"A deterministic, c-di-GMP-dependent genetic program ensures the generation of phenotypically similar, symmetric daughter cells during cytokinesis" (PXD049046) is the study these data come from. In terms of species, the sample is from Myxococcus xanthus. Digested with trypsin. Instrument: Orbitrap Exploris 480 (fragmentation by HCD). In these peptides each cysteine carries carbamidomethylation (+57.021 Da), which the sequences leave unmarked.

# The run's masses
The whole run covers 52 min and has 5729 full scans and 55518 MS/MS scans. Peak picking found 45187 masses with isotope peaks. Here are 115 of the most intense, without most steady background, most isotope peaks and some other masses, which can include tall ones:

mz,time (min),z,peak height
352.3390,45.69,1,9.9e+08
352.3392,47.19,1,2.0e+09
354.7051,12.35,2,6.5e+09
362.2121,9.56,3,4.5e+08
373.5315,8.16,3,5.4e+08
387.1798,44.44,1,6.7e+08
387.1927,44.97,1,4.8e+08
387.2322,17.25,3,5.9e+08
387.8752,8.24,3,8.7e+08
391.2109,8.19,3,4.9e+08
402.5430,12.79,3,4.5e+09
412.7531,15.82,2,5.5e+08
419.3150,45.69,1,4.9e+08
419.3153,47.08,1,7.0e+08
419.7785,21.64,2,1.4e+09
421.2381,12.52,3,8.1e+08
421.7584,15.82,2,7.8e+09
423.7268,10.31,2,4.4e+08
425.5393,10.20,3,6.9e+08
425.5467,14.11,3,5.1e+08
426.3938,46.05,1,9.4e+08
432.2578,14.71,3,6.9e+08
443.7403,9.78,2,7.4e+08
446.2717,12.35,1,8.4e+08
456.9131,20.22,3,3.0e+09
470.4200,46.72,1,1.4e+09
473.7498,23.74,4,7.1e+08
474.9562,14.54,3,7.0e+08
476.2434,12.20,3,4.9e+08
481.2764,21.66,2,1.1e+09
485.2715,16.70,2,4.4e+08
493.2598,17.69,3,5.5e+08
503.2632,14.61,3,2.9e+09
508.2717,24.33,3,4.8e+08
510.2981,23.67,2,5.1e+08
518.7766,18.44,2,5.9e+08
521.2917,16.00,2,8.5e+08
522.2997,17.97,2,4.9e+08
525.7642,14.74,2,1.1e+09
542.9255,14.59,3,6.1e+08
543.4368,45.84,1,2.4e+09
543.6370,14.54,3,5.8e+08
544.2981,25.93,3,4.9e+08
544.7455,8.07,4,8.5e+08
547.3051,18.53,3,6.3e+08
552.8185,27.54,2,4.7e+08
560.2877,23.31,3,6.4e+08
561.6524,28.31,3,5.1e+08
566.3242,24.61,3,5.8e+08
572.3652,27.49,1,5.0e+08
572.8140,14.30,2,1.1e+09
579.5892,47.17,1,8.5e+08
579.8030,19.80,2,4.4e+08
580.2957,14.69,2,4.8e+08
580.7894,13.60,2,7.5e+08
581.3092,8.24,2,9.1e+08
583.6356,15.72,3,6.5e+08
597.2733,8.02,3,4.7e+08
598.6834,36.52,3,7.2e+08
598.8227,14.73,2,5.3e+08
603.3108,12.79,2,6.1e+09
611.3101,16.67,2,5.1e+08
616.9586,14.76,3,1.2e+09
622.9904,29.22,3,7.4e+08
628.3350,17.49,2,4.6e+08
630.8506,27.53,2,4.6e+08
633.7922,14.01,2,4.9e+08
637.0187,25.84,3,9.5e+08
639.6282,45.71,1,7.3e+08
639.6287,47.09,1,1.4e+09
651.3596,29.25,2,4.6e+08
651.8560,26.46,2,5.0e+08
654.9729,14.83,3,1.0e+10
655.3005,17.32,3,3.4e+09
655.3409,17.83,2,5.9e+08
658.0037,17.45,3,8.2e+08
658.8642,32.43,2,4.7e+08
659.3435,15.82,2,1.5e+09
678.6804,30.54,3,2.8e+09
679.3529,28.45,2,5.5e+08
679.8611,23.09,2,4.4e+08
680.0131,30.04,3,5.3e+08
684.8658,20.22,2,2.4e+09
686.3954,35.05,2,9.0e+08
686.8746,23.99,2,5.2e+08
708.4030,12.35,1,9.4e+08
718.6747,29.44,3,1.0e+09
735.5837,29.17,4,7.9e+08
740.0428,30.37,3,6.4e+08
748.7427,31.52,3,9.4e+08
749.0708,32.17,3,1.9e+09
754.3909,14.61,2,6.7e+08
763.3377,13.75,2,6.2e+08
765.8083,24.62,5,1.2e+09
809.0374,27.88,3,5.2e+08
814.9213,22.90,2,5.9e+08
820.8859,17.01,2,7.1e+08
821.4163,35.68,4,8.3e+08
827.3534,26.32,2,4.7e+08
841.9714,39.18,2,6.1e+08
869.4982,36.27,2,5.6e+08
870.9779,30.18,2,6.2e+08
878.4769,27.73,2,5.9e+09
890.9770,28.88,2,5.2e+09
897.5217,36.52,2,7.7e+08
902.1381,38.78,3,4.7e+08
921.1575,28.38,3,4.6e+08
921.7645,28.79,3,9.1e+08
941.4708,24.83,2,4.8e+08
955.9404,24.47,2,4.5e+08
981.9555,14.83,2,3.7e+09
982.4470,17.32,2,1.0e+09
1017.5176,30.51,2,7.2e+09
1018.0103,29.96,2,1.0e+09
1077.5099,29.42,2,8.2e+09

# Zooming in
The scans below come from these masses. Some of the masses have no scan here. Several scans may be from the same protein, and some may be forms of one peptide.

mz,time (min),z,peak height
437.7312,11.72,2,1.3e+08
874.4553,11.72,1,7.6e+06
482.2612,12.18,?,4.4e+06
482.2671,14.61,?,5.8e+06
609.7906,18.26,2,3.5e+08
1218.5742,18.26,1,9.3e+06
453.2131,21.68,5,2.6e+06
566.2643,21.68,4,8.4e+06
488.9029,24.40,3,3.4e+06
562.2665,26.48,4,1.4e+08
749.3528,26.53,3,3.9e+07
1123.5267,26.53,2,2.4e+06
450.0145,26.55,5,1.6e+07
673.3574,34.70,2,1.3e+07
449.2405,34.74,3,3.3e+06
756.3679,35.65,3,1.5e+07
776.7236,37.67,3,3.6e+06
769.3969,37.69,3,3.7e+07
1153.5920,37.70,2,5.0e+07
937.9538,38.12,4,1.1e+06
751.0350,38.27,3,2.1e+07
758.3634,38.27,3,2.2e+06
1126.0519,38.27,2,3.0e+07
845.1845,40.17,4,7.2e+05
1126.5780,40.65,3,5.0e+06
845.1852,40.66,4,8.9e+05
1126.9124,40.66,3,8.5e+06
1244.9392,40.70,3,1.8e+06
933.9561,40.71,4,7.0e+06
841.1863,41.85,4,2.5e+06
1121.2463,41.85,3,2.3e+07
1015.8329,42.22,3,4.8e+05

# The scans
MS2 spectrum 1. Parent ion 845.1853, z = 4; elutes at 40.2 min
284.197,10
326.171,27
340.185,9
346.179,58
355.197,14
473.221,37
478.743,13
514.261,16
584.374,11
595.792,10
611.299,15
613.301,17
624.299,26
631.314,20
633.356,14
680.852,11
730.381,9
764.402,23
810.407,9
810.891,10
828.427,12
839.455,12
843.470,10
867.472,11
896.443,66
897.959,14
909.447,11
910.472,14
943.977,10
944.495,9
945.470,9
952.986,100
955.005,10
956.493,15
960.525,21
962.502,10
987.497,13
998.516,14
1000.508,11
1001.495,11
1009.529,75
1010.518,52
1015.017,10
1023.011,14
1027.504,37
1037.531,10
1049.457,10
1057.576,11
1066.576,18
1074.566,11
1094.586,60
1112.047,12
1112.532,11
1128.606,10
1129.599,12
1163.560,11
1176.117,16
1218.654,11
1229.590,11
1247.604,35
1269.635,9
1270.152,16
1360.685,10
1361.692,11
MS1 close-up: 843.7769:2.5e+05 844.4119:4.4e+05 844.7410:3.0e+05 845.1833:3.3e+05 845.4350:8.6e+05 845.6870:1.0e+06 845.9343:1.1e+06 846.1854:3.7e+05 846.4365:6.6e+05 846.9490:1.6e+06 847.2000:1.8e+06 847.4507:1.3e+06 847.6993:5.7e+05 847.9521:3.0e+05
Candidate peptides:
- VVM[+15.9949]PSTPLDAYGLLITACQEKNPVMFLEPK, 0.99
Protein: Branched-chain keto acid dehydrogenase E1 beta subunit (Q50851)
Ion assignments: 633.356 is y5+; 764.402 is y6+; 960.525 is y8+; 1074.566 is y9+; 730.381 is y12++; 810.407 is y13++; 896.443 is y15++; 952.986 is y16++; 1009.529 is y17++; 1094.586 is y19++; 1176.117 is y20++; 346.179 is b3+; 631.314 is b6+; 956.493 is b9+; 1027.504 is b10+; 1247.604 is b12+; 1360.685 is b13+; 355.197 is y3-H2O+; 943.977 is y16-H2O++; 1000.508 is y17-H2O++; 613.301 is b6-H2O+; 1229.590 is b12-H2O+; 284.197 is internal-GLL; 326.171 is internal-PLD; 340.185 is internal-LEP; 1361.692 is b13+ iso1

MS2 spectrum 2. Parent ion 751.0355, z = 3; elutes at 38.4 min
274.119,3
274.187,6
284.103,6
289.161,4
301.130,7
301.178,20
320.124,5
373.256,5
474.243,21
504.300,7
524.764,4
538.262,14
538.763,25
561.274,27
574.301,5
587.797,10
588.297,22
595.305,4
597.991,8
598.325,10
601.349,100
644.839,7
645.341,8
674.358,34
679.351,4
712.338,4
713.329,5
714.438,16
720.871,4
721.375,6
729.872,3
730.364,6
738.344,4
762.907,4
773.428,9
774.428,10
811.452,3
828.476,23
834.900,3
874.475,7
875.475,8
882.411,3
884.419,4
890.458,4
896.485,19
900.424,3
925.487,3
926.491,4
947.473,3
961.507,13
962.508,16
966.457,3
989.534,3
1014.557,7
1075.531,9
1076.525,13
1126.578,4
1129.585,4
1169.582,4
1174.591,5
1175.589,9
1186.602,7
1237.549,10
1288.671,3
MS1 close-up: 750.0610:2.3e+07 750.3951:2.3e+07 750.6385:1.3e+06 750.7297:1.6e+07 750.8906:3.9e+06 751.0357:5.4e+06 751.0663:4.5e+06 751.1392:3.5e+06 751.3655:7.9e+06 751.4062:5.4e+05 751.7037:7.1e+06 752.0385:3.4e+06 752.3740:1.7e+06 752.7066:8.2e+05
Candidate peptides:
- LAGNTSWSTFGDWNLPMVVR, 0.99
Protein: Branched-chain keto acid dehydrogenase E1 beta subunit (Q50851)
Ion assignments: 274.187 is y2+; 373.256 is y3+; 504.300 is y4+; 601.349 is y5+; 301.178 is y5++; 714.438 is y6+; 828.476 is y7+; 1014.557 is y8+; 1129.585 is y9+; 1186.602 is y10+; 1237.549 is b12+; 811.452 is y7-NH3+; 1169.582 is y10-NH3+; 712.338 is b7-H2O+; 713.329 is b7-NH3+; 900.424 is b9-H2O+; 320.124 is internal-FGD
Likely interfering peptide: VGDPQQHALEVLSTVLSGQGGR (3+, m/z 750.06): 289.161 is y3+; 474.243 is y5+; 561.274 is y6+; 674.358 is y7+; 773.428 is y8+; 874.475 is y9+; 961.507 is y10+; 1174.591 is b11+

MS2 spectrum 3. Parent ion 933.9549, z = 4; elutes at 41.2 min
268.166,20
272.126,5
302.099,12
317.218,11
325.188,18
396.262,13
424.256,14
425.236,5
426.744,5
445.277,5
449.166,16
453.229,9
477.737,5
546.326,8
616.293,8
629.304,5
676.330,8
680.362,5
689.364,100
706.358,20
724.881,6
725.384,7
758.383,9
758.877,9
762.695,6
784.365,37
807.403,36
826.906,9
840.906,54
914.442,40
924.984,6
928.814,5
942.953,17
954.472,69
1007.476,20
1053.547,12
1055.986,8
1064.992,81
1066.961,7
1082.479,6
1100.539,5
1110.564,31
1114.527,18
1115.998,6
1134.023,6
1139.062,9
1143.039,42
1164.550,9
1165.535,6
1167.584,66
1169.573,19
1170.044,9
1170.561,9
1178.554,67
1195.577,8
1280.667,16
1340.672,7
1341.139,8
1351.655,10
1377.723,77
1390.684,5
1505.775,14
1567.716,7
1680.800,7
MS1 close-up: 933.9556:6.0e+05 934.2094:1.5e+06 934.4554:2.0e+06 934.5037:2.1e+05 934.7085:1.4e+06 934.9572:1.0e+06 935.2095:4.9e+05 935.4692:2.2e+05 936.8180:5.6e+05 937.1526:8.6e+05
Candidate peptides:
- MALHYAEEHLGVTDIFGEDVGAPLGGVFTCTQGLK, 0.99
Protein: Branched-chain keto acid dehydrogenase E1 beta subunit (Q50851)
Ion assignments: 317.218 is y3+; 445.277 is y4+; 546.326 is y5+; 706.358 is y6+; 807.403 is y7+; 954.472 is y8+; 477.737 is y8++; 1053.547 is y9+; 1110.564 is y10+; 1167.584 is y11+; 1280.667 is y12+; 1377.723 is y13+; 689.364 is y13++; 724.881 is y14++; 1505.775 is y15+; 453.229 is b4+; 616.293 is b5+; 1082.479 is b9+; 1351.655 is b12+; 676.330 is b12++; 1567.716 is b14+; 784.365 is b14++; 1680.800 is b15+; 840.906 is b15++; 914.442 is b16++; 942.953 is b17++; 1007.476 is b18++; 1064.992 is b19++; 1114.527 is b20++; 1143.039 is b21++; 1178.554 is b22++; 680.362 is y13-H2O++; 1055.986 is b19-H2O++; 1134.023 is b21-H2O++; 425.236 is a4+; 268.166 is internal-PLG; 272.126 is internal-DVG; 302.099 is internal-GED; 325.188 is internal-VGAP; 424.256 is internal-PLGGV; 449.166 is internal-FGED; 725.384 is y14++ iso1

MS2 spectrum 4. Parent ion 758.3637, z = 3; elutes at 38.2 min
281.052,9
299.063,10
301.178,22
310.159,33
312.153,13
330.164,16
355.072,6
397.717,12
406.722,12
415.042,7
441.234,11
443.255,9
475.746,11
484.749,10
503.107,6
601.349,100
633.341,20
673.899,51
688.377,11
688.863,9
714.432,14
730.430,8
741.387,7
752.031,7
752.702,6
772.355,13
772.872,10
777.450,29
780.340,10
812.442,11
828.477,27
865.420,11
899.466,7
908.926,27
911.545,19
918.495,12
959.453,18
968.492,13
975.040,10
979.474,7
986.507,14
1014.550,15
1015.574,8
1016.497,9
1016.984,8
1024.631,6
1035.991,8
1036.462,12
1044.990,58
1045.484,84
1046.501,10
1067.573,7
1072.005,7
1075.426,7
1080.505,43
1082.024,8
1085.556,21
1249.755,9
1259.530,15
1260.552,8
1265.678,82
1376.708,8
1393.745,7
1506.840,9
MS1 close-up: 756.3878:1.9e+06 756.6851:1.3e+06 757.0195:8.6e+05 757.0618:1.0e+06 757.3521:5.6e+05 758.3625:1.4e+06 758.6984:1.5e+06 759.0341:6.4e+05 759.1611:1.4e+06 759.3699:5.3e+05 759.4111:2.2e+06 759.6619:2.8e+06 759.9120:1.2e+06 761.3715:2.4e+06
Candidate peptides:
- LAGNTSWSTFGDWNLPMVVR plus a sodium ion in place of a proton (+21.982 Da), site not determined, 0.40
Protein: Branched-chain keto acid dehydrogenase E1 beta subunit (Q50851), if the peptide is right
Ion assignments: 601.349 is y5+; 301.178 is y5++; 714.432 is y6+; 828.477 is y7+; 1014.550 is y8+; 865.420 is y14++; 908.926 is y15++; 959.453 is y16++; 1044.990 is y18++; 1080.505 is y19++; 1259.530 is b12+; 1036.462 is y18-NH3++; 1045.484 is y18++ iso1

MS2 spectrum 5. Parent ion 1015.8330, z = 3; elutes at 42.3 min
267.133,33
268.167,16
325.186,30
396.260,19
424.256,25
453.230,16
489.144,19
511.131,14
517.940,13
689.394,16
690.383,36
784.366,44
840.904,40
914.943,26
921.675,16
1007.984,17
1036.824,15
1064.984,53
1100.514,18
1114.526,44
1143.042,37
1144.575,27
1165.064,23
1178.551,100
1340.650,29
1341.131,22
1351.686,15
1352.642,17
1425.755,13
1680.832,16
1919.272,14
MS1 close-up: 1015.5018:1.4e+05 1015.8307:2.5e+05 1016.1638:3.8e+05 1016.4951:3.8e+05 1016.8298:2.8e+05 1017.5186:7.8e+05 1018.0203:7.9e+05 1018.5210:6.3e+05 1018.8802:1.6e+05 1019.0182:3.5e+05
Relative to scan 3, this peptide measures about 687.31 Da lighter. Shared peaks include that scan's b4+, b14++, b15+, b15++, b19++, b20++, b21++ and b22++.
Candidate peptides:
- MALHYAEEHLGVTDIFGEDVGAPLGGVFT, 0.90
Protein: Branched-chain keto acid dehydrogenase E1 beta subunit (Q50851)
Ion assignments: 267.133 is y2+; 690.383 is y7+; 453.230 is b4+; 784.366 is b14++; 1680.832 is b15+; 840.904 is b15++; 1064.984 is b19++; 1114.526 is b20++; 1143.042 is b21++; 1178.551 is b22++; 1340.650 is b26++; 268.167 is internal-PLG; 325.186 is internal-VGAP; 424.256 is internal-PLGGV

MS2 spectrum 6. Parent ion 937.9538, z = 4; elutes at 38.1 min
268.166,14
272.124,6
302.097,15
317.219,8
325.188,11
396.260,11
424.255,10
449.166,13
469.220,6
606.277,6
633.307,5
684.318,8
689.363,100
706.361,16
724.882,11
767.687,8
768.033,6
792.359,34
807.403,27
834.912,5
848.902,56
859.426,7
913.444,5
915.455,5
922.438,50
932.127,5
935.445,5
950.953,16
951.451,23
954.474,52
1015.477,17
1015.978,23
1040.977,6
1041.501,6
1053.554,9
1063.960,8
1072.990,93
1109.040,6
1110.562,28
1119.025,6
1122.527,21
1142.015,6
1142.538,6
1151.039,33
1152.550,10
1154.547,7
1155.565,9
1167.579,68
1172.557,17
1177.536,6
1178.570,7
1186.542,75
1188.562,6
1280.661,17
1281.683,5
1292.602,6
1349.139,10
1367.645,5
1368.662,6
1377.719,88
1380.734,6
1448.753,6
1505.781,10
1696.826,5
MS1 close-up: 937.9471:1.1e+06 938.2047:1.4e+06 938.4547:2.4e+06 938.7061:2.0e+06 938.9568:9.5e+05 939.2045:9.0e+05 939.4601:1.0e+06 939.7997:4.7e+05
Against scan 3, this peptide measures about 16.00 Da heavier. The peaks in common include that scan's y9+, y10+, y11+, y12+, y13+, y13++, y14++ and y15+. Shifted by that mass, divided by the ion's charge: scan 3's b4+ to 469.220, b12+ to 1367.645, b12++ to 684.318, b14++ to 792.359, b15+ to 1696.826.
Candidate peptides:
- M[+15.9949]ALHYAEEHLGVTDIFGEDVGAPLGGVFTCTQGLK, 0.98
Protein: Branched-chain keto acid dehydrogenase E1 beta subunit (Q50851)
Ion assignments: 317.219 is y3+; 706.361 is y6+; 807.403 is y7+; 954.474 is y8+; 1053.554 is y9+; 1110.562 is y10+; 1167.579 is y11+; 1280.661 is y12+; 1377.719 is y13+; 689.363 is y13++; 1448.753 is y14+; 724.882 is y14++; 1505.781 is y15+; 469.220 is b4+; 606.277 is b10++; 1367.645 is b12+; 684.318 is b12++; 792.359 is b14++; 1696.826 is b15+; 848.902 is b15++; 922.438 is b16++; 950.953 is b17++; 1015.477 is b18++; 1072.990 is b19++; 1122.527 is b20++; 1151.039 is b21++; 767.687 is b21+++; 1186.542 is b22++; 268.166 is b3-CH4SO+; 913.444 is b16-H2O++; 1063.960 is b19-H2O++; 1142.015 is b21-H2O++; 1177.536 is b22-H2O++; 272.124 is internal-DVG; 302.097 is internal-GED; 325.188 is internal-VGAP; 424.255 is internal-PLGGV; 449.166 is internal-FGED; 951.451 is b17++ iso1; 1015.978 is b18++ iso1

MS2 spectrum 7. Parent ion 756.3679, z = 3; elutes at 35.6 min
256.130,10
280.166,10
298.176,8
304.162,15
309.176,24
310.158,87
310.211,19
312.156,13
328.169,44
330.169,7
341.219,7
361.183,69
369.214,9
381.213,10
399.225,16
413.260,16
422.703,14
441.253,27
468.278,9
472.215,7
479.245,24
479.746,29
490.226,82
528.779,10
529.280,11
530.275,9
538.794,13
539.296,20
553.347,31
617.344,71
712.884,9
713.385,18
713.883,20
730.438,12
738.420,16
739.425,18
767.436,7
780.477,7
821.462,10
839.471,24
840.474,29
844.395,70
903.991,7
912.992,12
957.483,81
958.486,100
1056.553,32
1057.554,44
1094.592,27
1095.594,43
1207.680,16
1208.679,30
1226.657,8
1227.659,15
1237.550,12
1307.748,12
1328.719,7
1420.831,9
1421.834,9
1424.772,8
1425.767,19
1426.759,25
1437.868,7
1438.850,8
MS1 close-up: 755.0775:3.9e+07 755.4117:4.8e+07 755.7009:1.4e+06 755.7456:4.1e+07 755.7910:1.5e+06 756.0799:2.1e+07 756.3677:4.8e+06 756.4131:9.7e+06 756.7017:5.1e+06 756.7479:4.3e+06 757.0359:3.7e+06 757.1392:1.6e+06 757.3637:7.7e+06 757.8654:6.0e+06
Compared with scan 2, the neutral mass is about 16.00 Da heavier. Shared peaks include that scan's b12+. Shifted by that mass, divided by the ion's charge: that scan's y5+ to 617.344, y5++ to 309.176, y6+ to 730.438.
Candidate peptides:
- LAGNTSWSTFGDWNLPM[+15.9949]VVR, 0.60
Protein: Branched-chain keto acid dehydrogenase E1 beta subunit (Q50851), if the peptide is right
Ion assignments: 617.344 is y5+; 309.176 is y5++; 730.438 is y6+; 1237.550 is b12+; 553.347 is y5-CH4SO+; 780.477 is y7-CH4SO+

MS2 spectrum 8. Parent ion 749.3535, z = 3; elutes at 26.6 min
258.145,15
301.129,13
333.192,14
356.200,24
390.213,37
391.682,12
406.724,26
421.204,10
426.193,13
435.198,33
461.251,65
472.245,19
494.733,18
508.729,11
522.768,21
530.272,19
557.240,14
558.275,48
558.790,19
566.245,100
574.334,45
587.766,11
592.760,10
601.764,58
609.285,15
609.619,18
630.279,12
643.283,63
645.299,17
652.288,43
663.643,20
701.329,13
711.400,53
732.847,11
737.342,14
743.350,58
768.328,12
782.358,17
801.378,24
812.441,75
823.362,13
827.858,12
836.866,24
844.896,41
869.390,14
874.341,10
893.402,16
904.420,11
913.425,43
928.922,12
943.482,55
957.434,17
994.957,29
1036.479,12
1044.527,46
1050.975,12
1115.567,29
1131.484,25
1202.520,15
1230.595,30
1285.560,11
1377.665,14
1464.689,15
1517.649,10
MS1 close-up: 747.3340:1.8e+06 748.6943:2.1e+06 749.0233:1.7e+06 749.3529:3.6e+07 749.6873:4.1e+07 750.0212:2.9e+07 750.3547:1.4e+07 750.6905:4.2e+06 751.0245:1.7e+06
Candidate peptides:
- GSIYHSHSFDATMTHIAGWK, 0.99
Protein: Branched-chain keto acid dehydrogenase E1 beta subunit (Q50851)
Ion assignments: 333.192 is y2+; 390.213 is y3+; 461.251 is y4+; 574.334 is y5+; 711.400 is y6+; 356.200 is y6++; 812.441 is y7+; 406.724 is y7++; 943.482 is y8+; 472.245 is y8++; 1044.527 is y9+; 522.768 is y9++; 1115.567 is y10+; 1230.595 is y11+; 1377.665 is y12+; 1464.689 is y13+; 732.847 is y13++; 801.378 is y14++; 844.896 is y15++; 913.425 is y16++; 994.957 is y17++; 663.643 is y17+++; 258.145 is b3+; 421.204 is b4+; 645.299 is b6+; 782.358 is b7+; 391.682 is b7++; 869.390 is b8+; 435.198 is b8++; 508.729 is b9++; 1131.484 is b10+; 566.245 is b10++; 1202.520 is b11+; 601.764 is b11++; 652.288 is b12++; 768.328 is b14++; 836.866 is b15++; 893.402 is b16++; 928.922 is b17++; 957.434 is b18++; 904.420 is y16-H2O++; 426.193 is b8-H2O++; 557.240 is b10-H2O++; 592.760 is b11-H2O++; 1285.560 is b12-H2O+; 643.283 is b12-H2O++; 1517.649 is b14-H2O+; 827.858 is b15-H2O++; 743.350 is precursor-H2O+++; 301.129 is internal-YH

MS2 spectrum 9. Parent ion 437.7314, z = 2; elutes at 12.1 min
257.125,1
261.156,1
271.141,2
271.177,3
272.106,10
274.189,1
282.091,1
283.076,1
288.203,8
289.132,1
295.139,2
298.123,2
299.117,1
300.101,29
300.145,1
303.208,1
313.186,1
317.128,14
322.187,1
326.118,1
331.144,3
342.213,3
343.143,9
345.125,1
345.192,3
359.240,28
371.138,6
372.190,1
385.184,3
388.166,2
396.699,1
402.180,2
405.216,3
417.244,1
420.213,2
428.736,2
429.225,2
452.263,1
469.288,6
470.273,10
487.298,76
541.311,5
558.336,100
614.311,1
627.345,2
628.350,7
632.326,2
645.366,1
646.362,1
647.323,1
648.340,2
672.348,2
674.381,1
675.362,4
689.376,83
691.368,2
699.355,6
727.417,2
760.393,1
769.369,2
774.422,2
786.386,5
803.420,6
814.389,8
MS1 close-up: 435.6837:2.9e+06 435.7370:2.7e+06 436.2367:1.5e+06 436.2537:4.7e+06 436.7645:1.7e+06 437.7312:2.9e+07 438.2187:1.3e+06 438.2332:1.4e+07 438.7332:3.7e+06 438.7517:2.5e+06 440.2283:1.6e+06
Candidate peptides:
- ANMAQAIR, 0.99
Protein: Branched-chain keto acid dehydrogenase E1 beta subunit (Q50851)
Ion assignments: 288.203 is y2+; 359.240 is y3+; 487.298 is y4+; 558.336 is y5+; 689.376 is y6+; 345.192 is y6++; 803.420 is y7+; 317.128 is b3+; 388.166 is b4+; 271.177 is y2-NH3+; 342.213 is y3-NH3+; 469.288 is y4-H2O+; 470.273 is y4-NH3+; 541.311 is y5-NH3+; 672.348 is y6-NH3+; 786.386 is y7-NH3+; 299.117 is b3-H2O+; 300.101 is b3-NH3+; 371.138 is b4-NH3+; 289.132 is a3+; 271.141 is internal-AQA; 313.186 is internal-QAI; 331.144 is internal-MAQ; 402.180 is internal-MAQA

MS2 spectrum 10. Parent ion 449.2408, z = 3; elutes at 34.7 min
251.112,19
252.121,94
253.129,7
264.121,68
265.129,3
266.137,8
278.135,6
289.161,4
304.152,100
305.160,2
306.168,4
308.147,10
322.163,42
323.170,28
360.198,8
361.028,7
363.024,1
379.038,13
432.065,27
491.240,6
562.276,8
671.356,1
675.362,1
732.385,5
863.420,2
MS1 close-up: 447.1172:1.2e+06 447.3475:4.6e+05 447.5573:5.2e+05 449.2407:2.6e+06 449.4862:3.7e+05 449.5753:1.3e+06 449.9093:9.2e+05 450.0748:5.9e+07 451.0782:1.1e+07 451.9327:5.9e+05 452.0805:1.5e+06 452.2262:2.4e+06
Candidate peptides:
- GIIGAAMGIAMAGGR, 0.90
Protein: Branched-chain keto acid dehydrogenase E1 beta subunit (Q50851)
Ion assignments: 289.161 is y3+; 360.198 is y4+; 491.240 is y5+; 562.276 is y6+; 675.362 is y7+; 732.385 is y8+; 863.420 is y9+; 671.356 is b8+

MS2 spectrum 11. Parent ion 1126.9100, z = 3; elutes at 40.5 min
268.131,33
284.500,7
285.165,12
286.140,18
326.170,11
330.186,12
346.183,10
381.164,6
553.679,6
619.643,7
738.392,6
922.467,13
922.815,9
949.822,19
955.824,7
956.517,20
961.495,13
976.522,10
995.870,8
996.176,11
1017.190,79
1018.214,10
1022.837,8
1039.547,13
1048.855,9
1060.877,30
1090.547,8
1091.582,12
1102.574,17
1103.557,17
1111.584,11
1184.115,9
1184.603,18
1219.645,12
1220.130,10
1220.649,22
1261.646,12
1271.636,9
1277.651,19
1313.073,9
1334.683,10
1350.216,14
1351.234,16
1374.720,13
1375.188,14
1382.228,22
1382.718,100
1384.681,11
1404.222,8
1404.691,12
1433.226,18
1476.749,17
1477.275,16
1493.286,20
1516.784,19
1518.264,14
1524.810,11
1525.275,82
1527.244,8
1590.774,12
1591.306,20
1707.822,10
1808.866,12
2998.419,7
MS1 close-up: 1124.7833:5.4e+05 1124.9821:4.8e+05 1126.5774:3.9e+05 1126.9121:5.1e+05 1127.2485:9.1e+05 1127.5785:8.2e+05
Candidate peptides:
- VVMPSTPLDAYGLLITACQEKN[+0.9840]PVM[+15.9949]FLEPK, 0.85
Protein: Branched-chain keto acid dehydrogenase E1 beta subunit (Q50851)
Ion assignments: 976.522 is y8+; 1219.645 is y10+; 1476.749 is y12+; 1707.822 is y14+; 1808.866 is y15+; 961.495 is y16++; 1184.603 is y20++; 1220.130 is y21++; 1277.651 is y22++; 1382.718 is y24++; 1433.226 is y25++; 1525.275 is y27++; 1017.190 is y27+++; 1590.774 is y28++; 330.186 is b3+; 1516.784 is y27-NH3++; 922.467 is b9-H2O+; 268.131 is internal-PST-H2O; 286.140 is internal-PST; 326.170 is internal-PLD

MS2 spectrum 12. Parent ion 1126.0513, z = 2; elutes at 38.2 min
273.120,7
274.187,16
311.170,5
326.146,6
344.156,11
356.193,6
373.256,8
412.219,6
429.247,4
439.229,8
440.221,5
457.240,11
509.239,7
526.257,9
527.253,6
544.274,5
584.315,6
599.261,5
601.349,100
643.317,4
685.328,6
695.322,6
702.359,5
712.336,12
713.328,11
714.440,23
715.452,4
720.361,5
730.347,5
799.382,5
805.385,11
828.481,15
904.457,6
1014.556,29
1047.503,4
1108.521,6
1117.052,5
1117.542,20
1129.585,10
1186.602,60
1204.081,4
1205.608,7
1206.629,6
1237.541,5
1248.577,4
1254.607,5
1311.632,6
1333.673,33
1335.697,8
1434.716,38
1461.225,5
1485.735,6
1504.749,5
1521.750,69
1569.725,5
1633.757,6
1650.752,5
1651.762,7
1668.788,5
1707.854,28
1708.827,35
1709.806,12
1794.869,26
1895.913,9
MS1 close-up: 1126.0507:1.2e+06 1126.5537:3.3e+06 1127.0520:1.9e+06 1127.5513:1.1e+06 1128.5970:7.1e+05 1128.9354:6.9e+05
The same neutral mass as scan 2, at another charge and at about the same time. Shared peaks include scan 2's y2+, y3+, y5+, y6+, y7+, y8+, y9+ and y10+.
Candidate peptides:
- LAGNTSWSTFGDWNLPMVVR, 0.99
Protein: Branched-chain keto acid dehydrogenase E1 beta subunit (Q50851)
Ion assignments: 274.187 is y2+; 373.256 is y3+; 601.349 is y5+; 714.440 is y6+; 828.481 is y7+; 1014.556 is y8+; 1129.585 is y9+; 1186.602 is y10+; 1333.673 is y11+; 1434.716 is y12+; 1521.750 is y13+; 1707.854 is y14+; 1794.869 is y15+; 1895.913 is y16+; 356.193 is b4+; 457.240 is b5+; 544.274 is b6+; 730.347 is b7+; 1237.541 is b12+; 1650.752 is b15+; 584.315 is y5-NH3+; 439.229 is b5-H2O+; 440.221 is b5-NH3+; 526.257 is b6-H2O+; 527.253 is b6-NH3+; 712.336 is b7-H2O+; 713.328 is b7-NH3+; 799.382 is b8-H2O+; 1047.503 is b10-H2O+; 429.247 is a5+; 702.359 is a7+; 1117.052 is precursor-H2O++; 1117.542 is precursor-NH3++; 273.120 is internal-GNT; 344.156 is internal-AGNT; 1651.762 is b15+ iso1

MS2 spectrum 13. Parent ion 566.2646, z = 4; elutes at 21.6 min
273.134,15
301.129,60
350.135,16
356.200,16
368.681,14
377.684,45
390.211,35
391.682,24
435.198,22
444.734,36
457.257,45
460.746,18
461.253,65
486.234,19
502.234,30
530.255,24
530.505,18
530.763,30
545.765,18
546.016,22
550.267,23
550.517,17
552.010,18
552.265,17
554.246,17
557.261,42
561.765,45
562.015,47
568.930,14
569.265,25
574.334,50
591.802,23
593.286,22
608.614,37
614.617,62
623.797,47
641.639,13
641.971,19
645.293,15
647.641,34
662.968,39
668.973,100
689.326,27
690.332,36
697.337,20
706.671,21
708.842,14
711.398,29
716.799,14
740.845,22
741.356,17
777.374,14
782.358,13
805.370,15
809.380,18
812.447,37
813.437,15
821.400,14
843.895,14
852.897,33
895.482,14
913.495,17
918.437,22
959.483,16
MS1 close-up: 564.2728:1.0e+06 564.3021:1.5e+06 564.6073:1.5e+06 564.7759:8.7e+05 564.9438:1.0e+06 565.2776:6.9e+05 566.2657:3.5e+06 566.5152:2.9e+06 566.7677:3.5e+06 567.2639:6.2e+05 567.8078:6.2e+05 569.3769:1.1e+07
Relative to scan 8, the neutral mass is about 15.99 Da heavier. Shared peaks include scan 8's b7++, b8++, y3+, y4+, y5+, y6+, y6++ and y7+. Shifted by that mass, divided by the ion's charge: scan 8's y8+ to 959.483, y9++ to 530.763, y13++ to 740.845, y14++ to 809.380, y15++ to 852.897.
Candidate peptides:
- GSIYHSHSFDATM[+15.9949]THIAGWK, 0.99
Protein: Branched-chain keto acid dehydrogenase E1 beta subunit (Q50851)
Ion assignments: 390.211 is y3+; 461.253 is y4+; 574.334 is y5+; 711.398 is y6+; 356.200 is y6++; 812.447 is y7+; 959.483 is y8+; 530.763 is y9++; 623.797 is y11++; 697.337 is y12++; 740.845 is y13++; 809.380 is y14++; 852.897 is y15++; 568.930 is y15+++; 614.617 is y16+++; 668.973 is y17+++; 706.671 is y18+++; 530.255 is y18++++; 552.010 is y19++++; 645.293 is b6+; 782.358 is b7+; 391.682 is b7++; 435.198 is b8++; 895.482 is y8-CH4SO+; 591.802 is y11-CH4SO++; 777.374 is y14-CH4SO++; 843.895 is y15-H2O++; 716.799 is b13-H2O++; 550.267 is precursor-CH4SO++++; 561.765 is precursor-H2O++++; 562.015 is precursor-NH3++++; 273.134 is internal-YH-CO; 301.129 is internal-YH; 350.135 is internal-SFD; 530.505 is y18++++ iso1; 550.517 is precursor-CH4SO++++ iso1; 552.265 is y19++++ iso1; 569.265 is y15+++ iso1

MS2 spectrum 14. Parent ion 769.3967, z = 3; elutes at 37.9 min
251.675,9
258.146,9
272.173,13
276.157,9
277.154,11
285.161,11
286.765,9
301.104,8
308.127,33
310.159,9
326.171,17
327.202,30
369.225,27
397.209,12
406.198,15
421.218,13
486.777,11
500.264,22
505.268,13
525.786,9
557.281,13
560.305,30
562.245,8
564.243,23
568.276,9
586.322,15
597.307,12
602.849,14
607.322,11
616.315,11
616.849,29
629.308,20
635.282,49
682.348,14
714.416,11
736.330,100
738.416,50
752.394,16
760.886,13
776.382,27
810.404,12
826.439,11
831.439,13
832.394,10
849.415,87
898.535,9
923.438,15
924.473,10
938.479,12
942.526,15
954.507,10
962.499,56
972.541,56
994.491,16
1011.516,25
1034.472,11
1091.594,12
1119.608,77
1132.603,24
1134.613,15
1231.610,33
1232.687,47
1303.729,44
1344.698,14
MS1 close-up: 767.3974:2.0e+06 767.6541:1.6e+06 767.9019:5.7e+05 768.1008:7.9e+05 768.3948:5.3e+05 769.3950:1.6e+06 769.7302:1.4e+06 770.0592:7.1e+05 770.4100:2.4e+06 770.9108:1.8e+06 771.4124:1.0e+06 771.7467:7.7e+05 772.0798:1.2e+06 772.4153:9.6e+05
Candidate peptides:
- VVMPSTPLDAYGLLITACQEK, 0.90
Protein: Branched-chain keto acid dehydrogenase E1 beta subunit (Q50851)
Ion assignments: 276.157 is y2+; 564.243 is y4+; 635.282 is y5+; 736.330 is y6+; 849.415 is y7+; 962.499 is y8+; 1132.603 is y10+; 1011.516 is b10+; 1231.610 is b12+; 1344.698 is b13+; 258.146 is y2-H2O+; 832.394 is y7-NH3+; 597.307 is b6-H2O+; 326.171 is internal-PLD; 397.209 is internal-PLDA

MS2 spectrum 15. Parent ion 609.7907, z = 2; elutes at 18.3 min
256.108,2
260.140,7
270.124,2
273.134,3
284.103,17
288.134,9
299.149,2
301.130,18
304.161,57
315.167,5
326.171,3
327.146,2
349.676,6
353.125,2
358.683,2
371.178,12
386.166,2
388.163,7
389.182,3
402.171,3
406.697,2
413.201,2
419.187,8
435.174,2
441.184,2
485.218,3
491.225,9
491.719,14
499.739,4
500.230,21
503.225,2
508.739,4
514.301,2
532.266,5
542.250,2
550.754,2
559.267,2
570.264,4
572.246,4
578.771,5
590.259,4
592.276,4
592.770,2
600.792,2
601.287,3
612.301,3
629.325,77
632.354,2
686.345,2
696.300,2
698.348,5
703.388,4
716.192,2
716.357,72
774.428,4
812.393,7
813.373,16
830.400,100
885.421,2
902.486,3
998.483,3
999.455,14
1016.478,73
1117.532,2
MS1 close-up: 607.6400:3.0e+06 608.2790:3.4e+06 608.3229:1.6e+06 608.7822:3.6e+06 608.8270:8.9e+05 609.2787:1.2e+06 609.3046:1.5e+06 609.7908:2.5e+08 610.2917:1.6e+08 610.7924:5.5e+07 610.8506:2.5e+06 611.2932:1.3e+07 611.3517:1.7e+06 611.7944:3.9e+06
Candidate peptides:
- TTWNSPLDER, 0.99
Protein: Branched-chain keto acid dehydrogenase E1 beta subunit (Q50851)
Ion assignments: 304.161 is y2+; 419.187 is y3+; 532.266 is y4+; 629.325 is y5+; 315.167 is y5++; 716.357 is y6+; 358.683 is y6++; 830.400 is y7+; 1016.478 is y8+; 508.739 is y8++; 1117.532 is y9+; 559.267 is y9++; 389.182 is b3+; 503.225 is b4+; 590.259 is b5+; 612.301 is y5-NH3+; 698.348 is y6-H2O+; 349.676 is y6-H2O++; 812.393 is y7-H2O+; 813.373 is y7-NH3+; 406.697 is y7-H2O++; 999.455 is y8-NH3+; 499.739 is y8-H2O++; 500.230 is y8-NH3++; 550.754 is y9-NH3++; 485.218 is b4-H2O+; 572.246 is b5-H2O+; 600.792 is precursor-H2O++; 260.140 is internal-TW-CO; 270.124 is internal-TW-H2O; 273.134 is internal-WN-CO; 288.134 is internal-TW; 301.130 is internal-WN; 326.171 is internal-PLD; 388.163 is internal-WNS; 413.201 is internal-SPLD
Likely interfering peptide: TSEQAASWALR (2+, m/z 610.31): 632.354 is y5+; 703.388 is y6+; 774.428 is y7+; 902.486 is y8+

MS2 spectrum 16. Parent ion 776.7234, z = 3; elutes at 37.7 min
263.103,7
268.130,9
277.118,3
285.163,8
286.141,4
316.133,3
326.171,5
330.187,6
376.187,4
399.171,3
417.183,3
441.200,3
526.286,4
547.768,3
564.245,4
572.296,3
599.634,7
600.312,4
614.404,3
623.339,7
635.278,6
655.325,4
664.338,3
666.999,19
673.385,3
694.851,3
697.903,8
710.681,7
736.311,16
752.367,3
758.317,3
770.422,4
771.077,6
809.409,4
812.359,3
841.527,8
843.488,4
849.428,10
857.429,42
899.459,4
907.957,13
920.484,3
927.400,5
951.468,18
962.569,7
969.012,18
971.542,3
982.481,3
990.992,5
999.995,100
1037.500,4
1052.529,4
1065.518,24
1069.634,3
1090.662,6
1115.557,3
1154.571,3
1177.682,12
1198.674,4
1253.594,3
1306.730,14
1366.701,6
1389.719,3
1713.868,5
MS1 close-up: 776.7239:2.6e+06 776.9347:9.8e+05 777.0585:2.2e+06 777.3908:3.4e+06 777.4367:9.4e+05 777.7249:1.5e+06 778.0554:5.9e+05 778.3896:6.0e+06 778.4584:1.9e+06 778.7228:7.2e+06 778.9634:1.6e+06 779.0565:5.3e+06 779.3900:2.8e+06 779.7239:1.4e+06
Candidate peptides: unidentified

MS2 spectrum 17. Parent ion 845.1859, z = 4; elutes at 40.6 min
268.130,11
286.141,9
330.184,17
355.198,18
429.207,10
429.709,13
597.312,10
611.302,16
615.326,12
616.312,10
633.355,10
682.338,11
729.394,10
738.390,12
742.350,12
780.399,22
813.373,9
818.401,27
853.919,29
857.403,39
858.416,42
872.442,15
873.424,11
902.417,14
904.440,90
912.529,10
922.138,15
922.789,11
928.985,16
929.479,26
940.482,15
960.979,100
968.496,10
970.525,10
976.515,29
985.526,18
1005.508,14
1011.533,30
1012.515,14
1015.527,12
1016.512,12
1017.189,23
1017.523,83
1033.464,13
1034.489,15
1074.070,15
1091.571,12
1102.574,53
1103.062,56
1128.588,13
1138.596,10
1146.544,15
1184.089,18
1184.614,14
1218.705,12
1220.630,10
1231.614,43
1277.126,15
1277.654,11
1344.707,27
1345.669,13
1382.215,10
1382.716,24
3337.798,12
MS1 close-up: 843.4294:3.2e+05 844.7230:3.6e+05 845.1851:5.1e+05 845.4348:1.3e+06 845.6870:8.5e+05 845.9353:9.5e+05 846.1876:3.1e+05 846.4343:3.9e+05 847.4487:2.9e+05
Compared with scan 11, this peptide measures about 0.99 Da lighter. The peaks in common include scan 11's b3+ and y8+. Moved by the same mass, divided by the ion's charge: scan 11's y16++ to 960.979, y20++ to 1184.089, y22++ to 1277.126, y24++ to 1382.215.
Candidate peptides:
- VVMPSTPLDAYGLLITACQEKNPVM[+15.9949]FLEPK, 0.99
Protein: Branched-chain keto acid dehydrogenase E1 beta subunit (Q50851)
Ion assignments: 633.355 is y5+; 780.399 is y6+; 976.515 is y8+; 738.390 is y12++; 818.401 is y13++; 853.919 is y14++; 904.440 is y15++; 960.979 is y16++; 1017.523 is y17++; 1074.070 is y18++; 1102.574 is y19++; 1184.089 is y20++; 1277.126 is y22++; 1382.215 is y24++; 330.184 is b3+; 615.326 is b6+; 940.482 is b9+; 1011.533 is b10+; 1231.614 is b12+; 1344.707 is b13+; 355.198 is y3-H2O+; 872.442 is y15-CH4SO++; 928.985 is y16-CH4SO++; 985.526 is y17-CH4SO++; 597.312 is b6-H2O+; 268.130 is internal-PST-H2O; 286.141 is internal-PST; 611.302 is internal-PSTPLD; 929.479 is y16-CH4SO++ iso1; 1382.716 is y24++ iso1

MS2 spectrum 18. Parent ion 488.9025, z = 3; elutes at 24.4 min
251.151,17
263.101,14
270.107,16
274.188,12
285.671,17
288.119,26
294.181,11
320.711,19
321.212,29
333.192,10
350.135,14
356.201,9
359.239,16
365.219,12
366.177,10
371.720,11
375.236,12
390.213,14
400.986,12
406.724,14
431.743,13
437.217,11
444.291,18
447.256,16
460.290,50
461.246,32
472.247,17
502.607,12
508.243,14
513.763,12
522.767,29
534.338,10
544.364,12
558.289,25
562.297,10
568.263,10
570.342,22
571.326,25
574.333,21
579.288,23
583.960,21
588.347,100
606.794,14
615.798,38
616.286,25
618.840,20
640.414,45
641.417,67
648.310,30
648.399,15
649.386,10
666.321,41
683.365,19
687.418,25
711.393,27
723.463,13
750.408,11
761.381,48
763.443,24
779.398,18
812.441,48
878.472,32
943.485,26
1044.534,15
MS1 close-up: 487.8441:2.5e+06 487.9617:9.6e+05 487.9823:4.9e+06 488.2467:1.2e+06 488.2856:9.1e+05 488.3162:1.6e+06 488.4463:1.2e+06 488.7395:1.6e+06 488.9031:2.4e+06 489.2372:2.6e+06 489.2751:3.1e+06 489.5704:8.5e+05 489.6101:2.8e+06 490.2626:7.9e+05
Compared with scan 8, the neutral mass is about 781.35 Da lighter. Recurring here: scan 8's y6+, y6++, y7+, y7++, y8+, y8++, y9+ and y9++. Moved by the same mass: scan 8's b10+ to 350.135 (b3+ here).
Candidate peptides:
- SFDATMTHIAGWK, 0.99
Protein: Branched-chain keto acid dehydrogenase E1 beta subunit (Q50851)
Ion assignments: 333.192 is y2+; 390.213 is y3+; 461.246 is y4+; 574.333 is y5+; 711.393 is y6+; 356.201 is y6++; 812.441 is y7+; 406.724 is y7++; 943.485 is y8+; 472.247 is y8++; 1044.534 is y9+; 522.767 is y9++; 558.289 is y10++; 615.798 is y11++; 350.135 is b3+; 513.763 is y9-H2O++; 606.794 is y11-H2O++; 270.107 is internal-DAT-H2O; 288.119 is internal-DAT

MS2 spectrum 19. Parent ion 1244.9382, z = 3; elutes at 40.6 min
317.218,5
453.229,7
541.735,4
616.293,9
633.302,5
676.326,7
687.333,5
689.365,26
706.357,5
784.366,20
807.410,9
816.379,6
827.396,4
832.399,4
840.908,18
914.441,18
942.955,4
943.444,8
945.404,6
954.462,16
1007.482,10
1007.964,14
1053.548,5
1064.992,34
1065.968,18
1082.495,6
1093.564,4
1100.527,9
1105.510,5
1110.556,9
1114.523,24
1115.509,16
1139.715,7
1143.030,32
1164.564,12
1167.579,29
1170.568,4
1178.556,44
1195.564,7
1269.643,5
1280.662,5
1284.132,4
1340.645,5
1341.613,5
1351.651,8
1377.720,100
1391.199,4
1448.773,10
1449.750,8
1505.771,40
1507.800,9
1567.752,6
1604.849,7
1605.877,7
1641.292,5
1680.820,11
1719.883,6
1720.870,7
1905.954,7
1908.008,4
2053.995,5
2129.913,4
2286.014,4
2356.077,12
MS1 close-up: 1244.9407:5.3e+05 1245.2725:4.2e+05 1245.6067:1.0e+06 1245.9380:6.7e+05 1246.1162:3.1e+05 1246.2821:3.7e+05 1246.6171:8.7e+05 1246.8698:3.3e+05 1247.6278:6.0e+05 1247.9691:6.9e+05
Same neutral mass as scan 3, in a different charge state. Shared peaks include that scan's y8+, y9+, y10+, y11+, y12+, y13+, y13++ and y15+.
Candidate peptides:
- MALHYAEEHLGVTDIFGEDVGAPLGGVFTCTQGLK, 0.99
Protein: Branched-chain keto acid dehydrogenase E1 beta subunit (Q50851)
Ion assignments: 317.218 is y3+; 706.357 is y6+; 807.410 is y7+; 954.462 is y8+; 1053.548 is y9+; 1110.556 is y10+; 1167.579 is y11+; 1280.662 is y12+; 1377.720 is y13+; 689.365 is y13++; 1448.773 is y14+; 1505.771 is y15+; 1604.849 is y16+; 1719.883 is y17+; 1905.954 is y19+; 1269.643 is y25++; 453.229 is b4+; 616.293 is b5+; 687.333 is b6+; 816.379 is b7+; 945.404 is b8+; 541.735 is b9++; 1195.564 is b10+; 1351.651 is b12+; 676.326 is b12++; 1567.752 is b14+; 784.366 is b14++; 1680.820 is b15+; 840.908 is b15++; 914.441 is b16++; 942.955 is b17++; 1007.482 is b18++; 1064.992 is b19++; 1114.523 is b20++; 1143.030 is b21++; 2356.077 is b22+; 1178.556 is b22++; 1340.645 is b26++; 1105.510 is b20-H2O++

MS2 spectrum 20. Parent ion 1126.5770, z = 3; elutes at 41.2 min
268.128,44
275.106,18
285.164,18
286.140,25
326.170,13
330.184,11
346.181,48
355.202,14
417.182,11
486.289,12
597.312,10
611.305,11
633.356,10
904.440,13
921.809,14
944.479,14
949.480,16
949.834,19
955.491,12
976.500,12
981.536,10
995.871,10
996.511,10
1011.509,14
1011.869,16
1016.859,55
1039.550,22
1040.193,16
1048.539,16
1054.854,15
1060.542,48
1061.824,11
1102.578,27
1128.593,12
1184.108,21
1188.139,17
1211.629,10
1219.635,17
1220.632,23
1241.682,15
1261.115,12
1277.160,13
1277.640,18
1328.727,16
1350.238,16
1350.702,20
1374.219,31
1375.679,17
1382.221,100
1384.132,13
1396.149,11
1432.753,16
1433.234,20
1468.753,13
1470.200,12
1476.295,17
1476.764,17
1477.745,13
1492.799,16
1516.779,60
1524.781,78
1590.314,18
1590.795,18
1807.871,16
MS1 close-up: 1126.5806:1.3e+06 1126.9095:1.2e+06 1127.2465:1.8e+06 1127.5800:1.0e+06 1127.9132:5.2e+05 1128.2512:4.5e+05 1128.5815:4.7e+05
The same neutral mass as scan 17, at another charge. Recurring here: that scan's b3+, y5+, y8+, y15++, y19++, y20++ and y24++.
Candidate peptides:
- VVMPSTPLDAYGLLITACQEKNPVM[+15.9949]FLEPK, 0.90
Protein: Branched-chain keto acid dehydrogenase E1 beta subunit (Q50851)
Ion assignments: 486.289 is y4+; 633.356 is y5+; 976.500 is y8+; 1807.871 is y15+; 904.440 is y15++; 1102.578 is y19++; 1184.108 is y20++; 1219.635 is y21++; 1277.160 is y22++; 1382.221 is y24++; 1432.753 is y25++; 1524.781 is y27++; 1016.859 is y27+++; 1590.314 is y28++; 330.184 is b3+; 1011.509 is b10+; 355.202 is y3-H2O+; 597.312 is b6-H2O+; 268.128 is internal-PST-H2O; 286.140 is internal-PST; 326.170 is internal-PLD; 417.182 is internal-MPST; 611.305 is internal-PSTPLD

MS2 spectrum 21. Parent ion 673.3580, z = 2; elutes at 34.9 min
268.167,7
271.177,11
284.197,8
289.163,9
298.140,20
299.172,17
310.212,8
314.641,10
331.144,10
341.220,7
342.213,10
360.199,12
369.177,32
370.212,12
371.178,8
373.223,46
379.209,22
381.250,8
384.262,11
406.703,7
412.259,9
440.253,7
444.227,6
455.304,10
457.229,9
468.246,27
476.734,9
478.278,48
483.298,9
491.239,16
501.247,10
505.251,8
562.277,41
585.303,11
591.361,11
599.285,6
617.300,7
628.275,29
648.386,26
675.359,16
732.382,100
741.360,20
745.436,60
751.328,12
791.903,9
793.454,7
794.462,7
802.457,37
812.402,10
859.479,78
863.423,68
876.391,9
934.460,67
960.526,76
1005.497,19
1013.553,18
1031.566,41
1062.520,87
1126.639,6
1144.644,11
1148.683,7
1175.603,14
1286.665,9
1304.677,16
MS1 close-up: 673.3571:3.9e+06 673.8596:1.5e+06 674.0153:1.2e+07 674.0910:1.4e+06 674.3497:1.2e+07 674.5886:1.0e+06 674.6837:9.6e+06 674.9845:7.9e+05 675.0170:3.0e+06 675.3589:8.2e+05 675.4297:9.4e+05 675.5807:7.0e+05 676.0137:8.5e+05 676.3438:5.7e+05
Same neutral mass as scan 10, in a different charge state and at about the same time. Recurring here: that scan's y3+, y4+, y5+, y6+, y7+, y8+ and y9+.
Candidate peptides:
- GIIGAAMGIAMAGGR, 0.99
Protein: Branched-chain keto acid dehydrogenase E1 beta subunit (Q50851)
Ion assignments: 289.163 is y3+; 360.199 is y4+; 491.239 is y5+; 562.277 is y6+; 675.359 is y7+; 732.382 is y8+; 863.423 is y9+; 934.460 is y10+; 1005.497 is y11+; 1062.520 is y12+; 1175.603 is y13+; 284.197 is b3+; 341.220 is b4+; 412.259 is b5+; 384.262 is a5+; 331.144 is internal-GAAM

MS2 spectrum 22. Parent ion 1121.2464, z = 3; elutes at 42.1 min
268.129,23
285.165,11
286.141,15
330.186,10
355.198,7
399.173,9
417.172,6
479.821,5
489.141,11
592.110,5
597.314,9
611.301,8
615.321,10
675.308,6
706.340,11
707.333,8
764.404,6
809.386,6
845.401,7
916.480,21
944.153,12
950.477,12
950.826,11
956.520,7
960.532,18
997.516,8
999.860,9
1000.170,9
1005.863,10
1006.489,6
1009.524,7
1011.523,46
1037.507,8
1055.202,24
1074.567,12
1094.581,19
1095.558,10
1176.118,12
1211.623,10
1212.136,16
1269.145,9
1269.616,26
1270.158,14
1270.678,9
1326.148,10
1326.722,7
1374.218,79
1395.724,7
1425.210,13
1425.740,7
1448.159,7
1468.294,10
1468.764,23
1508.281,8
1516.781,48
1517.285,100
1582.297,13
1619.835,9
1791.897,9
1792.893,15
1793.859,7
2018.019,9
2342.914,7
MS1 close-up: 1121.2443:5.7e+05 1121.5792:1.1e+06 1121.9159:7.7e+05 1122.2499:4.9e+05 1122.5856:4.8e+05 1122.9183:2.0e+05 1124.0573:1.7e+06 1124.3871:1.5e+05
Relative to scan 20, this peptide measures about 15.99 Da lighter. Recurring here: that scan's b3+ and b10+. Shifted by that mass, divided by the ion's charge: that scan's y15+ to 1791.897, y19++ to 1094.581, y20++ to 1176.118, y21++ to 1211.623, y22++ to 1269.145.
Candidate peptides:
- VVMPSTPLDAYGLLITACQEKNPVMFLEPK, 0.90
Protein: Branched-chain keto acid dehydrogenase E1 beta subunit (Q50851)
Ion assignments: 764.404 is y6+; 960.532 is y8+; 1074.567 is y9+; 1791.897 is y15+; 2018.019 is y17+; 1009.524 is y17++; 1094.581 is y19++; 1176.118 is y20++; 1211.623 is y21++; 1269.145 is y22++; 1374.218 is y24++; 1516.781 is y27++; 1582.297 is y28++; 1055.202 is y28+++; 330.186 is b3+; 615.321 is b6+; 1011.523 is b10+; 355.198 is y3-H2O+; 1508.281 is y27-NH3++; 597.314 is b6-H2O+; 268.129 is internal-PST-H2O; 286.141 is internal-PST; 611.301 is internal-PSTPLD; 1517.285 is y27++ iso1; 1792.893 is y15+ iso1

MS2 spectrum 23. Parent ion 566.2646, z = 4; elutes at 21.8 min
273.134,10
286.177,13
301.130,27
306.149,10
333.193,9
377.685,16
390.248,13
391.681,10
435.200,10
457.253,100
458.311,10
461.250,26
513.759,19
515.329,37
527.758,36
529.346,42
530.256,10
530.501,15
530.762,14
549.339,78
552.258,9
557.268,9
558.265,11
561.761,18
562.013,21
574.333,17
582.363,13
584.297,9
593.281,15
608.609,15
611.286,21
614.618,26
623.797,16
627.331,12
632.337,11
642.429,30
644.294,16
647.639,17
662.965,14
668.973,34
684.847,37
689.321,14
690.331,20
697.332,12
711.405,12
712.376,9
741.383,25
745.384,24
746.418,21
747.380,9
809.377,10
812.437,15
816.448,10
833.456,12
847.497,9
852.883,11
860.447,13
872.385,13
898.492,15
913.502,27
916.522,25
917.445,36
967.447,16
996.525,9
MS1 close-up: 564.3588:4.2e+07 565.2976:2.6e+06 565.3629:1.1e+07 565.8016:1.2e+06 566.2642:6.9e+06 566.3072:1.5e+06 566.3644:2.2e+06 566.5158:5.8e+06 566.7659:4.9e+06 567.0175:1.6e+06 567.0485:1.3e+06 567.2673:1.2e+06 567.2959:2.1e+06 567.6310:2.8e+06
Same precursor as scan 13 and at about the same time. Recurring here: scan 13's y7+, y9++, y11++, y12++, y14++, y15++, y16+++ and y17+++.
Candidate peptides:
- GSIYHSHSFDATM[+15.9949]THIAGWK, 0.99
Protein: Branched-chain keto acid dehydrogenase E1 beta subunit (Q50851)
Ion assignments: 333.193 is y2+; 461.250 is y4+; 574.333 is y5+; 711.405 is y6+; 812.437 is y7+; 530.762 is y9++; 623.797 is y11++; 697.332 is y12++; 809.377 is y14++; 852.883 is y15++; 614.618 is y16+++; 668.973 is y17+++; 558.265 is b5+; 391.681 is b7++; 435.200 is b8++; 996.525 is y9-CH4SO+; 561.761 is precursor-H2O++++; 562.013 is precursor-NH3++++

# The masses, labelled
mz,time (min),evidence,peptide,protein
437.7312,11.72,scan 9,ANMAQAIR,Branched-chain keto acid dehydrogenase E1 beta subunit (Q50851)
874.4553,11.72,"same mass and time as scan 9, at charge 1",ANMAQAIR,Branched-chain keto acid dehydrogenase E1 beta subunit (Q50851)
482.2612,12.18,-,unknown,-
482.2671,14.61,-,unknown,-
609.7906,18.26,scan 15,TTWNSPLDER,Branched-chain keto acid dehydrogenase E1 beta subunit (Q50851)
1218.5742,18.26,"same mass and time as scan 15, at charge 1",TTWNSPLDER,Branched-chain keto acid dehydrogenase E1 beta subunit (Q50851)
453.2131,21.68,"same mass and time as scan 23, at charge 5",GSIYHSHSFDATM[+15.9949]THIAGWK,Branched-chain keto acid dehydrogenase E1 beta subunit (Q50851)
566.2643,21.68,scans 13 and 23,GSIYHSHSFDATM[+15.9949]THIAGWK,Branched-chain keto acid dehydrogenase E1 beta subunit (Q50851)
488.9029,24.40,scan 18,SFDATMTHIAGWK,Branched-chain keto acid dehydrogenase E1 beta subunit (Q50851)
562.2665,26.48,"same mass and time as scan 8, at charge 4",GSIYHSHSFDATMTHIAGWK,Branched-chain keto acid dehydrogenase E1 beta subunit (Q50851)
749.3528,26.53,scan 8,GSIYHSHSFDATMTHIAGWK,Branched-chain keto acid dehydrogenase E1 beta subunit (Q50851)
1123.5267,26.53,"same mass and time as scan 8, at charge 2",GSIYHSHSFDATMTHIAGWK,Branched-chain keto acid dehydrogenase E1 beta subunit (Q50851)
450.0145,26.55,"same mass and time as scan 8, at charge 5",GSIYHSHSFDATMTHIAGWK,Branched-chain keto acid dehydrogenase E1 beta subunit (Q50851)
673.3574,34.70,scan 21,GIIGAAMGIAMAGGR,Branched-chain keto acid dehydrogenase E1 beta subunit (Q50851)
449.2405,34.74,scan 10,GIIGAAMGIAMAGGR,Branched-chain keto acid dehydrogenase E1 beta subunit (Q50851)
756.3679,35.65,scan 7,LAGNTSWSTFGDWNLPM[+15.9949]VVR (uncertain),"Branched-chain keto acid dehydrogenase E1 beta subunit (Q50851), if the peptide is right"
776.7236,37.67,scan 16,unknown,-
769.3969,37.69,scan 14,VVMPSTPLDAYGLLITACQEK,Branched-chain keto acid dehydrogenase E1 beta subunit (Q50851)
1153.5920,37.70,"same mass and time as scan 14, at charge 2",VVMPSTPLDAYGLLITACQEK,Branched-chain keto acid dehydrogenase E1 beta subunit (Q50851)
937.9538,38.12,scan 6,M[+15.9949]ALHYAEEHLGVTDIFGEDVGAPLGGVFTCTQGLK,Branched-chain keto acid dehydrogenase E1 beta subunit (Q50851)
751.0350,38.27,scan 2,LAGNTSWSTFGDWNLPMVVR,Branched-chain keto acid dehydrogenase E1 beta subunit (Q50851)
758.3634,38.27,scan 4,"LAGNTSWSTFGDWNLPMVVR and a sodium ion in place of a proton (+21.982 Da), position not fixed by the fragments (only a guess)","Branched-chain keto acid dehydrogenase E1 beta subunit (Q50851), if the peptide is right"
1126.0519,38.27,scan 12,LAGNTSWSTFGDWNLPMVVR,Branched-chain keto acid dehydrogenase E1 beta subunit (Q50851)
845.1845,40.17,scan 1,VVM[+15.9949]PSTPLDAYGLLITACQEKNPVMFLEPK,Branched-chain keto acid dehydrogenase E1 beta subunit (Q50851)
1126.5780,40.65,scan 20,VVMPSTPLDAYGLLITACQEKNPVM[+15.9949]FLEPK,Branched-chain keto acid dehydrogenase E1 beta subunit (Q50851)
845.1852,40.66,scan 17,VVMPSTPLDAYGLLITACQEKNPVM[+15.9949]FLEPK,Branched-chain keto acid dehydrogenase E1 beta subunit (Q50851)
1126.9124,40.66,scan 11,VVMPSTPLDAYGLLITACQEKN[+0.9840]PVM[+15.9949]FLEPK,Branched-chain keto acid dehydrogenase E1 beta subunit (Q50851)
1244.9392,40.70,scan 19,MALHYAEEHLGVTDIFGEDVGAPLGGVFTCTQGLK,Branched-chain keto acid dehydrogenase E1 beta subunit (Q50851)
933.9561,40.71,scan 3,MALHYAEEHLGVTDIFGEDVGAPLGGVFTCTQGLK,Branched-chain keto acid dehydrogenase E1 beta subunit (Q50851)
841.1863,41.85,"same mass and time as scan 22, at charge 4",VVMPSTPLDAYGLLITACQEKNPVMFLEPK,Branched-chain keto acid dehydrogenase E1 beta subunit (Q50851)
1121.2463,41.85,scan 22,VVMPSTPLDAYGLLITACQEKNPVMFLEPK,Branched-chain keto acid dehydrogenase E1 beta subunit (Q50851)
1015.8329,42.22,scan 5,MALHYAEEHLGVTDIFGEDVGAPLGGVFT,Branched-chain keto acid dehydrogenase E1 beta subunit (Q50851)

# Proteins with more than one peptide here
- Scans 1, 2, 3, 5, 6, 8, 9, 10, 11, 12, 13, 14, 15, 17, 18, 19, 20, 21, 22 and 23: 10 peptides of Branched-chain keto acid dehydrogenase E1 beta subunit (Q50851). These scans cover residues 2-69, 89-108 and 117-166 of its 352 residues. Scans 4 and 7 may belong here too.